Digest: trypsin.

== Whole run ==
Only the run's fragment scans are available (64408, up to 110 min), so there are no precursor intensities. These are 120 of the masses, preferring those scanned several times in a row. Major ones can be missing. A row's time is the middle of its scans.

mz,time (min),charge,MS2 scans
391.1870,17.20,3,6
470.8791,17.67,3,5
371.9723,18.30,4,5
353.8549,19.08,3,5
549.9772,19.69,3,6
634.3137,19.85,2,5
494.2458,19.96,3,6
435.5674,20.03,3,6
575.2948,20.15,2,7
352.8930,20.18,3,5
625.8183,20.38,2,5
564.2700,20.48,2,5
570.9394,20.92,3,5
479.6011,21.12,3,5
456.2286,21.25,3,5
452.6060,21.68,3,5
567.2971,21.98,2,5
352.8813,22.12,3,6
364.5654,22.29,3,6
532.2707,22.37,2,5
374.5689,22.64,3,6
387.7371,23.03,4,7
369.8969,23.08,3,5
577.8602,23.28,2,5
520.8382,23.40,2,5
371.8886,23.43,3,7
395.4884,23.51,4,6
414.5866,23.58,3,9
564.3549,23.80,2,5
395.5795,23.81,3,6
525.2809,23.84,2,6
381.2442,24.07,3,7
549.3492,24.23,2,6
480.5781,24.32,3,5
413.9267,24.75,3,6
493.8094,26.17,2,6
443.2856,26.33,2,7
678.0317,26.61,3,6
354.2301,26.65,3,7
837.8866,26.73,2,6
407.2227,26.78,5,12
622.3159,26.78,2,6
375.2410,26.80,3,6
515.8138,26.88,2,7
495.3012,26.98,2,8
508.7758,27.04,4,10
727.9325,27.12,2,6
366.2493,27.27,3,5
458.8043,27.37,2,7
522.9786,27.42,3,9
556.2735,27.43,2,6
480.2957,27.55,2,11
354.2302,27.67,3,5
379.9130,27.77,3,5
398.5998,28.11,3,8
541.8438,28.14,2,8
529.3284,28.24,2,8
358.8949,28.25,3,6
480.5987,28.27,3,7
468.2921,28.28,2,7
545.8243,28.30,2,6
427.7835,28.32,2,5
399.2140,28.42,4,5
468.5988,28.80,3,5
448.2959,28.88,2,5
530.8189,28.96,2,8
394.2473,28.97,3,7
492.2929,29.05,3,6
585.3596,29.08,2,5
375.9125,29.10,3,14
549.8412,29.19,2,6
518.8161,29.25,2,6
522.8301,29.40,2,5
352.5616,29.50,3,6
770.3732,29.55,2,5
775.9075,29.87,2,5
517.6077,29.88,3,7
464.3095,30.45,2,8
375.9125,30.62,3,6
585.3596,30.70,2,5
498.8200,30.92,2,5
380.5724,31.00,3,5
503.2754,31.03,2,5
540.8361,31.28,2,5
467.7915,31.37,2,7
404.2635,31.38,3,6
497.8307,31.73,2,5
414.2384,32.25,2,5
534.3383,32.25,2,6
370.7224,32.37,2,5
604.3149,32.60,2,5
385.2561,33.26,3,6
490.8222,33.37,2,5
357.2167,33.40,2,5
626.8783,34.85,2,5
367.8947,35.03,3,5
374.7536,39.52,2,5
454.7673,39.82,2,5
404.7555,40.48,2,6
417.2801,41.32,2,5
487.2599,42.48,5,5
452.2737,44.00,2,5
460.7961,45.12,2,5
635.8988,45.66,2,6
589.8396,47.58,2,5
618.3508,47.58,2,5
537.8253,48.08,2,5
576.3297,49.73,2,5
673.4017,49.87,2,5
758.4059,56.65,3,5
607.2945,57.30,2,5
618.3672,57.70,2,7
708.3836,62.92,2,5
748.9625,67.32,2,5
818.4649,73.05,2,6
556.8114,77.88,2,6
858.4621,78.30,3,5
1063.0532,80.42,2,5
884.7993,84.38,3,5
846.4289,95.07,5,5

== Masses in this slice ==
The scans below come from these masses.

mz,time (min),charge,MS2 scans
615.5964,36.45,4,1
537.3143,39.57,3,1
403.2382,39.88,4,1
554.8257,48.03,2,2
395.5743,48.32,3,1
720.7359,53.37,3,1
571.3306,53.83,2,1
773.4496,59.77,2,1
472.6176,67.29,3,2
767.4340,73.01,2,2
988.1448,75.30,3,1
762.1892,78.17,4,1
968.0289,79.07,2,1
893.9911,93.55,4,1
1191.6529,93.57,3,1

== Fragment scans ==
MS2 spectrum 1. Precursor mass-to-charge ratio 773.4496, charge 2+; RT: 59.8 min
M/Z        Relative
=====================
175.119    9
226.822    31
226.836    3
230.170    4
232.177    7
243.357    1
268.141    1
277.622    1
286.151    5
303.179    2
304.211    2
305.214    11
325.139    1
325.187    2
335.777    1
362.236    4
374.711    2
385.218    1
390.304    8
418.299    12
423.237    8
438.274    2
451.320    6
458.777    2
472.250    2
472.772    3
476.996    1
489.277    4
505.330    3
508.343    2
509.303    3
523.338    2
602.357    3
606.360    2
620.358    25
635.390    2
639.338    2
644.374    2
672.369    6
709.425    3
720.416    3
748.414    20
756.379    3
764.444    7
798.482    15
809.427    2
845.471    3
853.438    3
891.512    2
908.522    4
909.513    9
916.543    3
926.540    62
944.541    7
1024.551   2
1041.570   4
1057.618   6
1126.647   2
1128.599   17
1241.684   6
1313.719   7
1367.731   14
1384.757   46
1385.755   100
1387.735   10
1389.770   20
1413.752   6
Fragment matches: y1 +R at 175.12 | y2 +Q at 303.18 | y4 +SV at 489.28 | y5 +L at 602.36 | y7 +PV at 798.48 | y8 +Q at 926.54 | y9 +D at 1041.57 | y10 +S at 1128.60 | b1 +[TMTpro]-L at 418.30 | b2 +S at 505.33 | b3 +D at 620.36 | b4 +Q at 748.41 | b5 +P at 845.47 | b6 +V at 944.54 | b7 +L at 1057.62 | y2-NH3 at 286.15 | y3-NH3 at 385.22 | y4-NH3 at 472.25 | y8-H2O at 908.52 | y8-NH3 at 909.51 | y9-NH3 at 1024.55 | b8-H2O at 1126.65 | a1 at 390.30 | a4 at 720.42 | a6 at 916.54 | precursor-H2O^2 at 764.44 | QPV internal at 325.19 | QPVL internal at 438.27 | cleaved tag at 305.21
Putative peptide: [TMTpro]-LSDQPVLSVQR, 99%

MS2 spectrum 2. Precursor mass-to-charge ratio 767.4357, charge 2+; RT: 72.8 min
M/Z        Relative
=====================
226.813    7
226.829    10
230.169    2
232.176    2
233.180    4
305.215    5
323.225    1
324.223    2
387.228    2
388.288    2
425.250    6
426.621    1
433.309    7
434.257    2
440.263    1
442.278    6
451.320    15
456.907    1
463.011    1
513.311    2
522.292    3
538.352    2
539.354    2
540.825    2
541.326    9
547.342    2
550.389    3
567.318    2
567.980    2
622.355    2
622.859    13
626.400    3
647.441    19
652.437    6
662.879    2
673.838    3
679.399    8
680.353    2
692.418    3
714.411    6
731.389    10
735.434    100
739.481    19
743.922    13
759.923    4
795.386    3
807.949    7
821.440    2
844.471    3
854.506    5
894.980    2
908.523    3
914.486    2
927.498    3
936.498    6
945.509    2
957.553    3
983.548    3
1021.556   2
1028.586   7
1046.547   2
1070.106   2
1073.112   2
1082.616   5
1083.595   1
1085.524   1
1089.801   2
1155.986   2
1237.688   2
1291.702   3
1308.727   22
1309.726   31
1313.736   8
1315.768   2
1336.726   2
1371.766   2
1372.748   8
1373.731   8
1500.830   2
Fragment matches: y4 at 442.28 | y5 +A at 513.31 | y6 +L at 626.40 | y7 +I at 739.48 | y8 +D at 854.51 | y9 +E at 983.55 | y10 +V at 1082.62 | b3 +[TMTpro]-M[Oxidation]VE at 680.35 | b4 +D at 795.39 | b6 +IL at 1021.56 | y4-NH3 at 425.25 | b4-CH4SO at 731.39 | b5-CH4SO at 844.47 | b6-CH4SO at 957.55 | b7-CH4SO at 1028.59 | precursor-CH4SO^2 at 735.43 | cleaved tag at 305.22
Putative peptide: [TMTpro]-M[Oxidation]VEDILAPGLR, 90%

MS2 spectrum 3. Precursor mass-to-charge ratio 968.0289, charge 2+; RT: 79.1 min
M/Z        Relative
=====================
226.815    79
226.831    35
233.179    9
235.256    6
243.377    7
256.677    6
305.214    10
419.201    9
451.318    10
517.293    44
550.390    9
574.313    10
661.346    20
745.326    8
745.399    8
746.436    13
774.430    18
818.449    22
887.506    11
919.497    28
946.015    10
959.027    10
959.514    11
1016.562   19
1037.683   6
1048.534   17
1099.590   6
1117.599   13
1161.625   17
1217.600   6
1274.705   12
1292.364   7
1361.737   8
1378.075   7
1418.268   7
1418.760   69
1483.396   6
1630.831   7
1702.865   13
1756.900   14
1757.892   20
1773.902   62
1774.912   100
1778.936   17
Fragment matches: y7 at 818.45 | y8 +T at 919.50 | y9 +E at 1048.53 | y10 +I at 1161.63 | y11 +I at 1274.71 | y12 +S at 1361.74 | y13 +G at 1418.76 | b2 +[TMTpro]-PD at 517.29 | b3 +G at 574.31 | b4 +S at 661.35 | b5 +I at 774.43 | b6 +I at 887.51 | b7 +E at 1016.56 | b8 +T at 1117.60 | y3-NH3 at 419.20 | b8-H2O at 1099.59 | a5 at 746.44 | precursor-H2O^2 at 959.03 | precursor-NH3^2 at 959.51 | cleaved tag at 305.21
Putative peptide: [TMTpro]-PDGSIIETPITANFR, 99%

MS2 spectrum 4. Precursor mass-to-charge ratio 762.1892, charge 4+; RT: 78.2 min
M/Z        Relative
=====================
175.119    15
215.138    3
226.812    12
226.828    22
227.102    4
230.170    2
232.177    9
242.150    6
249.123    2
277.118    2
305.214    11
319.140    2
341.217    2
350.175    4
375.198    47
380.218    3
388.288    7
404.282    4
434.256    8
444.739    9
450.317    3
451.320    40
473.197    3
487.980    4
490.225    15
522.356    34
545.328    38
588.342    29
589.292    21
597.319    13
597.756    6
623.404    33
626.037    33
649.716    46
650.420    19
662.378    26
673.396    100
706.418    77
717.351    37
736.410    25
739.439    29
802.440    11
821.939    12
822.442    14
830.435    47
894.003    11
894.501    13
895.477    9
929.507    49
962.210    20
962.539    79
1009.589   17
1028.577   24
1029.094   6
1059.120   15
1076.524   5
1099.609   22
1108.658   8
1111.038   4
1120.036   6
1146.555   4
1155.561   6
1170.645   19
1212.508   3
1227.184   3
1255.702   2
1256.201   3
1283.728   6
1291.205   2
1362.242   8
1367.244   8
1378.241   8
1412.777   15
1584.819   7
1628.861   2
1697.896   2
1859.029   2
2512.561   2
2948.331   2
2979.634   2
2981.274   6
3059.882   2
Fragment matches: y1 +R at 175.12 | y3 +AE at 375.20 | y4 +D at 490.23 | y5 +V at 589.29 | y6 +Q at 717.35 | y7 +L at 830.44 | y8 +V at 929.51 | y9 +V at 1028.58 | y10 +A at 1099.61 | y11 +A at 1170.65 | y12 +I at 1283.73 | y13 +E at 1412.78 | y15 +GD at 1584.82 | b1 +[TMTpro]-E at 434.26 | b2 +Y at 597.32 | b4^3 +K[TMTpro]K[TMTpro] at 487.98 | b6^3 +GD at 545.33 | b7^3 +E at 588.34 | b8^3 +I at 626.04 | b9^3 +A at 649.72 | b10^2 +A at 1009.59 | b10^3 at 673.40 | b11^2 +V at 1059.12 | b11^3 at 706.42 | b12^2 +V at 1108.66 | b12^3 at 739.44 | y4-NH3 at 473.20 | y6-H2O^2 at 350.18 | LQ internal at 242.15 | VLQ internal at 341.22 | cleaved tag at 305.21
Putative peptide: [TMTpro]-EYK[TMTpro]K[TMTpro]GDEIAAVVLQVDAER, 99%

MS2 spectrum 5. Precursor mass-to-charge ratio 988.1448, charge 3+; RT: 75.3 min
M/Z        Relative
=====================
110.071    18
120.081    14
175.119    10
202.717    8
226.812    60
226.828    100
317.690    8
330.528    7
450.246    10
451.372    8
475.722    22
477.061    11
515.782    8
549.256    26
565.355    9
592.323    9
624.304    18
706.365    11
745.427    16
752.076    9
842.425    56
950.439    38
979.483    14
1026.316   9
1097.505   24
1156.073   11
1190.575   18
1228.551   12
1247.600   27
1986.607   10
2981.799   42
Fragment matches: y1 +R at 175.12 | y4 +GAF at 450.25 | y8 at 842.43 | y9 +H at 979.48 | y11 +PN at 1190.58 | y12 +G at 1247.60 | y12^2 at 624.30 | b3 +[TMTpro]-GTE at 592.32 | b4 +N at 706.37 | b6 +ED at 950.44 | b7 +F at 1097.51 | b8 +M at 1228.55 | imm(H) at 110.07 | imm(F) at 120.08
Putative peptide: [TMTpro]-GTENEDFMFLNLGPNHPSAHGAFR, 90%

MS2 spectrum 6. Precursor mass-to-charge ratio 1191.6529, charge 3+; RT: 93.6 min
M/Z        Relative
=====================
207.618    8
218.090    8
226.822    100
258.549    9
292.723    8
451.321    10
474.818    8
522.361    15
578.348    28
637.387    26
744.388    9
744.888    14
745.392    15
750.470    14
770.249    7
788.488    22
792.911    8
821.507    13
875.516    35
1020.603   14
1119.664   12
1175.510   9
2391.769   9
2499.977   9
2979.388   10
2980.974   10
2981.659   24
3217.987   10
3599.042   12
Fragment matches: y1 +K[TMTpro] at 451.32 | y2 +A at 522.36 | y3 +D at 637.39 | y4 +I at 750.47 | y5 +A at 821.51 | y7 +QA at 1020.60 | y8 +V at 1119.66 | b3 +[TMTpro]-TAT at 578.35 | b5 +PL at 788.49 | b6 +S at 875.52
Putative peptide: [TMTpro]-TATPLSPNSANELGAGIVNAEAAVQAAIDAK[TMTpro], 90%

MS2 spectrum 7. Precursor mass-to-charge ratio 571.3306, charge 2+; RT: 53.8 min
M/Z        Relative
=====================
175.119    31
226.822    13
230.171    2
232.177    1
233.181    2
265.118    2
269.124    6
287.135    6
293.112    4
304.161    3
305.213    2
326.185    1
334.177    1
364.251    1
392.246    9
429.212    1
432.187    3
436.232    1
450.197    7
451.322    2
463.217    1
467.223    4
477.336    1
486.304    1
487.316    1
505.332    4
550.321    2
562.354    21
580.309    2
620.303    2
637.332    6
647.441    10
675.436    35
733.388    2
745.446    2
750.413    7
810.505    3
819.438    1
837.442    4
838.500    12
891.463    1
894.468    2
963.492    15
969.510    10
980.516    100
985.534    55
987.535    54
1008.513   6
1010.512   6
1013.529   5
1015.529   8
Fragment matches: y1 +R at 175.12 | y2 +E at 304.16 | y3 +Y at 467.22 | y4 +L at 580.31 | y5 +G at 637.33 | y6 +L at 750.41 | b1 +[TMTpro]-S at 392.25 | b2 +L at 505.33 | b3 +G at 562.35 | b4 +L at 675.44 | b5 +Y at 838.50 | y2-NH3 at 287.14 | y3-NH3 at 450.20 | y5-NH3 at 620.30 | y6-NH3 at 733.39 | b2-H2O at 487.32 | a1 at 364.25 | a2 at 477.34 | a4 at 647.44 | a5 at 810.51 | GLY internal at 334.18 | GLYE internal at 463.22 | cleaved tag at 305.21
Putative peptide: [TMTpro]-SLGLYER, 99%

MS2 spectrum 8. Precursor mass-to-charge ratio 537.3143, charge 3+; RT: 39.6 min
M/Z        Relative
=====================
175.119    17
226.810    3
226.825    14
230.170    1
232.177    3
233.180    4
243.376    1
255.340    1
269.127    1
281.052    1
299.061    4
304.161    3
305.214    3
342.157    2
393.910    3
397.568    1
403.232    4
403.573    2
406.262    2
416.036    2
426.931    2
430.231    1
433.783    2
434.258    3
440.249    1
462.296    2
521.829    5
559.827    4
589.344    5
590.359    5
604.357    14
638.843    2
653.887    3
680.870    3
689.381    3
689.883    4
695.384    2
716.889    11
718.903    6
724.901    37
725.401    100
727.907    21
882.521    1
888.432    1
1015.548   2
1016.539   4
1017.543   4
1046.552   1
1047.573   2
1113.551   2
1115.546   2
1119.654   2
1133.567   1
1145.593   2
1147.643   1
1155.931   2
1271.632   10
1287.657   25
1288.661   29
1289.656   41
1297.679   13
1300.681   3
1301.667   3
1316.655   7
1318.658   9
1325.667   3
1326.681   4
Fragment matches: y1 +R at 175.12 | y2 +E at 304.16 | y3 +V at 403.23 | b1 +[TMTpro]-E at 434.26 | b2^2 +K[TMTpro] at 433.78 | b3^2 +G at 462.30 | b5^2 +FH at 604.36 | b6^2 +V at 653.89 | a1 at 406.26 | cleaved tag at 305.21
Putative peptide: [TMTpro]-EK[TMTpro]GFHVER, 90%

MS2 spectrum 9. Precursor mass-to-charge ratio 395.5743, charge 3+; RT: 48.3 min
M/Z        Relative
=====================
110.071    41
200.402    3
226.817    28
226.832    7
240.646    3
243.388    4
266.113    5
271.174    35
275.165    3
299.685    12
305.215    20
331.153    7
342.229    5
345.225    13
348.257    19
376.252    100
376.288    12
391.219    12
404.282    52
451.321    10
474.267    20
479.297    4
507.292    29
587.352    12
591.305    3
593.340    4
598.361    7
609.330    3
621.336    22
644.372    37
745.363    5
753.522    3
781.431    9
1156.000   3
Fragment matches: y3 +GLR at 345.23 | y4 +E at 474.27 | y5 +L at 587.35 | y6 +G at 644.37 | y7 +H at 781.43 | y7^2 at 391.22 | b1 +[TMTpro]-V at 404.28 | b2^2 +H at 271.17 | b3 +G at 598.36 | b3^2 at 299.69 | a1 at 376.29 | imm(H) at 110.07 | cleaved tag at 305.22
Putative peptide: [TMTpro]-VHGLEGLR, 99%

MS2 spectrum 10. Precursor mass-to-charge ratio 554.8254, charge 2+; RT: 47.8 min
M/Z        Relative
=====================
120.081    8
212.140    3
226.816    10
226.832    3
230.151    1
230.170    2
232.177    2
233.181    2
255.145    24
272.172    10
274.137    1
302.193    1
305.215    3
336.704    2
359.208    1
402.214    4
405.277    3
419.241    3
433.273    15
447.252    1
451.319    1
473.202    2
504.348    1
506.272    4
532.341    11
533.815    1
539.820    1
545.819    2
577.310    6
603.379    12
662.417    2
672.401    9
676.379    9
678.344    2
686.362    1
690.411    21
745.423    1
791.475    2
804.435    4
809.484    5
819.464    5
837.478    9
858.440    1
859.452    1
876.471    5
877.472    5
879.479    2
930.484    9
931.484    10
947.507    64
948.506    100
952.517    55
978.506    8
Fragment matches: y2 +PR at 272.17 | y3 +F at 419.24 | y4 +S at 506.27 | y5 +A at 577.31 | y6 +V at 676.38 | b1 +[TMTpro]-Q at 433.27 | b2 +V at 532.34 | b3 +A at 603.38 | b4 +S at 690.41 | b5 +F at 837.48 | y2-NH3 at 255.15 | y3-NH3 at 402.21 | b4-H2O at 672.40 | b5-H2O at 819.46 | a1 at 405.28 | a2 at 504.35 | a4 at 662.42 | a5 at 809.48 | precursor-H2O^2 at 545.82 | imm(F) at 120.08 | cleaved tag at 305.22
Putative peptide: [TMTpro]-QVASFPR, 99%

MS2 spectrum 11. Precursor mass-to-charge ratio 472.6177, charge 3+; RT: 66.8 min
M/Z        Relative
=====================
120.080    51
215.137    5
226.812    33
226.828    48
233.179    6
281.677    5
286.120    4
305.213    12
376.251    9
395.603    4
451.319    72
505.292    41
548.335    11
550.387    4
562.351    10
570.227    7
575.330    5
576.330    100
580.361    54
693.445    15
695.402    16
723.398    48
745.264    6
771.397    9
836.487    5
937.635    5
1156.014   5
Fragment matches: y1 +K[TMTpro] at 451.32 | y2 +E at 580.36 | y3 +L at 693.45 | b1 +[TMTpro]-A at 376.25 | b2 +E at 505.29 | b3 +A at 576.33 | b4 +F at 723.40 | b5 +L at 836.49 | y2-H2O at 562.35 | y2-H2O^2 at 281.68 | a3 at 548.34 | a4 at 695.40 | imm(F) at 120.08 | cleaved tag at 305.21
Putative peptide: [TMTpro]-AEAFLEK[TMTpro], 98%

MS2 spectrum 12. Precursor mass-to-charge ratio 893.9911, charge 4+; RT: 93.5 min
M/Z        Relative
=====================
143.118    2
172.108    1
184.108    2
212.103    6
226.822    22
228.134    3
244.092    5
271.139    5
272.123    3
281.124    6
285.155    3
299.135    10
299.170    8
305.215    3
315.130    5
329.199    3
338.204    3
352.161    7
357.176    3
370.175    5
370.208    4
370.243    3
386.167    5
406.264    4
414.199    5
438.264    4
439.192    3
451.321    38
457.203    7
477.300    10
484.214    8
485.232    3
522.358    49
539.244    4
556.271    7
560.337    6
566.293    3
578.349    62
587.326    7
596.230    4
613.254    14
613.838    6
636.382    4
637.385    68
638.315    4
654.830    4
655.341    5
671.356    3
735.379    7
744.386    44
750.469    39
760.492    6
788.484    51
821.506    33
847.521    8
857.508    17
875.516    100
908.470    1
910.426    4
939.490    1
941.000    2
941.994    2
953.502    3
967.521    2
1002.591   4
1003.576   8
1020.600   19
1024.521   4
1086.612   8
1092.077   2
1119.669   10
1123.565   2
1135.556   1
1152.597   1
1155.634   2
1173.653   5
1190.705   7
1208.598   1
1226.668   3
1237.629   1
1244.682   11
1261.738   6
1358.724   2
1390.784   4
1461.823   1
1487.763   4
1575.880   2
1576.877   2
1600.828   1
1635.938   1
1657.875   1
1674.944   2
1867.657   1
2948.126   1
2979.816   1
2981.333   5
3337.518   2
The same neutral mass as scan 6, in a different charge state and at about the same time. The peaks in common include that scan's b6, y1, y2, y3, y4, y5, y7 and y8.
Fragment matches: y1 +K[TMTpro] at 451.32 | y2 +A at 522.36 | y3 +D at 637.39 | y4 +I at 750.47 | y5 +A at 821.51 | y7 +QA at 1020.60 | y8 +V at 1119.67 | y8^2 at 560.34 | y9 +A at 1190.71 | y10 +A at 1261.74 | y11 +E at 1390.78 | y12 +A at 1461.82 | y13 +N at 1575.88 | y14 +V at 1674.94 | b1 +[TMTpro]-T at 406.26 | b2 +A at 477.30 | b3 +T at 578.35 | b5 +PL at 788.48 | b6 +S at 875.52 | b8 +PN at 1086.61 | b9 +S at 1173.65 | b10 +A at 1244.68 | b11 +N at 1358.72 | b12 +E at 1487.76 | b14 +LG at 1657.88 | y6-NH3^2 at 438.26 | y7-H2O at 1002.59 | y7-NH3 at 1003.58 | b6-H2O at 857.51 | b9-H2O at 1155.63 | b10-H2O at 1226.67 | a5 at 760.49 | a6 at 847.52 | PN-CO internal at 184.11 | PN internal at 212.10 | VQ internal at 228.13 | NE internal at 244.09 | QAA internal at 271.14 | AEA internal at 272.12 | SPN-H2O internal at 281.12 | VNA internal at 285.16 | SPN internal at 299.14 | AVQ internal at 299.17 | ANE internal at 315.13 | NEL internal at 357.18 | PNSA internal at 370.18 | AAVQ internal at 370.21 | SPNS internal at 386.17 | NELG internal at 414.20 | PNSAN internal at 484.21 | PNSANE internal at 613.25 | cleaved tag at 305.22 | y13 13C at 1576.88
Putative peptide: [TMTpro]-TATPLSPNSANELGAGIVNAEAAVQAAIDAK[TMTpro], 99%

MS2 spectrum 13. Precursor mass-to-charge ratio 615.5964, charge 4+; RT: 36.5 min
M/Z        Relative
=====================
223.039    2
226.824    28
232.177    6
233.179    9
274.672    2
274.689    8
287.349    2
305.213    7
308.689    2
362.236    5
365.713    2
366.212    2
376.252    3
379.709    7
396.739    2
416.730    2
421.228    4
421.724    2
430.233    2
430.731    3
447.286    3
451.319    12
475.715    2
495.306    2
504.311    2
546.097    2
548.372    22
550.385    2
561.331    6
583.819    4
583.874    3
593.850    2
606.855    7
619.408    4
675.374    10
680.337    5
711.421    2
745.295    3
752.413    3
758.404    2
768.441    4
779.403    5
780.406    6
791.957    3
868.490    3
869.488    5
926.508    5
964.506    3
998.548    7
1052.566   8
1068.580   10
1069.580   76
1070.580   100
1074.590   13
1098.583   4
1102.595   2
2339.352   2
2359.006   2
Fragment matches: y1 +K[TMTpro] at 451.32 | y2 +P at 548.37 | y2^2 at 274.69 | y3 +A at 619.41 | y10^2 at 791.96 | b1 +[TMTpro]-A at 376.25 | b2 +A at 447.29 | b3 +G at 504.31 | b4 +G at 561.33 | b5 +N at 675.37 | b8 +TTS at 964.51 | y8-NH3^2 at 711.42 | b6-H2O at 758.40 | cleaved tag at 305.21
Putative peptide: [TMTpro]-AAGGNTTSGSK[TMTpro]GQN[Deamidated]APK[TMTpro], 70% / [TMTpro]-AAGGNTTSGSK[TMTpro]GQ[Deamidated]NAPK[TMTpro], 15%

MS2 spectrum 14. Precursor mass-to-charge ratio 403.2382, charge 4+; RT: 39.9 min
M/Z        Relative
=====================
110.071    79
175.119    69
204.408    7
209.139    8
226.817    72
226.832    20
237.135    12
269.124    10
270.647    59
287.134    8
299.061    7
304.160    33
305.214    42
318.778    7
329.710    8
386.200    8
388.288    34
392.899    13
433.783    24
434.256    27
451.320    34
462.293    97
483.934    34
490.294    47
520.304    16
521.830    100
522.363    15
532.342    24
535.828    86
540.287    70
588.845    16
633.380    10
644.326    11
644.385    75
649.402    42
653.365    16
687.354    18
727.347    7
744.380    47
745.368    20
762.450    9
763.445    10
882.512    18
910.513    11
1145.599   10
The same neutral mass as scan 8, in a different charge state and at about the same time. The peaks in common include that scan's b1, b2^2, b3^2, y1 and y2.
Fragment matches: y1 +R at 175.12 | y2 +E at 304.16 | y4 +HV at 540.29 | y4^2 at 270.65 | y5 +F at 687.35 | y6 +G at 744.38 | y7^2 +K[TMTpro] at 588.85 | y7^3 at 392.90 | b1 +[TMTpro]-E at 434.26 | b2^2 +K[TMTpro] at 433.78 | b3^2 +G at 462.29 | b4^2 +F at 535.83 | y2-NH3 at 287.13 | y3-NH3 at 386.20 | y6-NH3 at 727.35 | HV-CO internal at 209.14 | HV internal at 237.14 | imm(H) at 110.07 | cleaved tag at 305.21
Putative peptide: [TMTpro]-EK[TMTpro]GFHVER, 99%

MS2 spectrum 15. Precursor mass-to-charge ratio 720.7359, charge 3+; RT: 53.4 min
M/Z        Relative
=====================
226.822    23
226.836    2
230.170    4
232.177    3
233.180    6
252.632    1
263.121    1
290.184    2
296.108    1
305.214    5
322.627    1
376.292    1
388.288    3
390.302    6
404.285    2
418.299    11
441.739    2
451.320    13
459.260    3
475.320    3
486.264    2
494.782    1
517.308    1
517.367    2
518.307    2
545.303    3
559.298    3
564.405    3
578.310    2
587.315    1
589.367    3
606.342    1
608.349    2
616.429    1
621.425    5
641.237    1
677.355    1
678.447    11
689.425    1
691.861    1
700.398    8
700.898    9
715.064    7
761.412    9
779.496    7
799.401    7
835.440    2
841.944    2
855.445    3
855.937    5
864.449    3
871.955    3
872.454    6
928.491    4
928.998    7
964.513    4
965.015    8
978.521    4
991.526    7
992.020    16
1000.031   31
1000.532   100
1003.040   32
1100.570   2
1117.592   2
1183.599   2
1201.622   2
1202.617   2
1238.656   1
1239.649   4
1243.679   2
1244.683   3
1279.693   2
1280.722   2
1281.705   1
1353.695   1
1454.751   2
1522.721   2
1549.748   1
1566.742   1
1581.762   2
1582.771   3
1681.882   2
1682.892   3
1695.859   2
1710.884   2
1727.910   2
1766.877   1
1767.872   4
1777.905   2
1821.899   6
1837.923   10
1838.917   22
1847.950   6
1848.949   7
Fragment matches: y1 +K[TMTpro] at 451.32 | y2 +L at 564.41 | y3 +G at 621.43 | y4 +G at 678.45 | y5 +T at 779.50 | y9 at 1243.68 | y10^2 +R at 700.40 | y14^2 at 871.96 | b1 +[TMTpro]-I at 418.30 | b2 +G at 475.32 | b3 +N at 589.37 | b5 +GD at 761.41 | b6^2 +R at 459.26 | b7^2 +A at 494.78 | b8 +E at 1117.59 | b8^2 at 559.30 | b14^2 at 855.45 | y8-NH3^2 at 578.31 | b7-NH3^2 at 486.26 | b8-NH3 at 1100.57 | b9-NH3 at 1201.62 | a1 at 390.30 | precursor-NH3^3 at 715.06 | cleaved tag at 305.21 | y10^2 13C at 700.90 | b9-NH3 13C at 1202.62 | y9 13C at 1244.68
Putative peptide: [TMTpro]-IGNGDRAETYTGGLK[TMTpro], 99%

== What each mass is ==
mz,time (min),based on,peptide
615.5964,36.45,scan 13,[TMTpro]-AAGGNTTSGSK[TMTpro]GQN[Deamidated]APK[TMTpro] (uncertain)
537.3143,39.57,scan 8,[TMTpro]-EK[TMTpro]GFHVER
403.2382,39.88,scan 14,[TMTpro]-EK[TMTpro]GFHVER
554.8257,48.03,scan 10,[TMTpro]-QVASFPR
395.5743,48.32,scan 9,[TMTpro]-VHGLEGLR
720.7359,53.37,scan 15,[TMTpro]-IGNGDRAETYTGGLK[TMTpro]
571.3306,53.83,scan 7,[TMTpro]-SLGLYER
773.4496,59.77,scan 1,[TMTpro]-LSDQPVLSVQR
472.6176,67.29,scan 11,[TMTpro]-AEAFLEK[TMTpro]
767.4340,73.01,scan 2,[TMTpro]-M[Oxidation]VEDILAPGLR
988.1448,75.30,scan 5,[TMTpro]-GTENEDFMFLNLGPNHPSAHGAFR
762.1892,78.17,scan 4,[TMTpro]-EYK[TMTpro]K[TMTpro]GDEIAAVVLQVDAER
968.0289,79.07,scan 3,[TMTpro]-PDGSIIETPITANFR
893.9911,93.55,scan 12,[TMTpro]-TATPLSPNSANELGAGIVNAEAAVQAAIDAK[TMTpro]
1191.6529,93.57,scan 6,[TMTpro]-TATPLSPNSANELGAGIVNAEAAVQAAIDAK[TMTpro]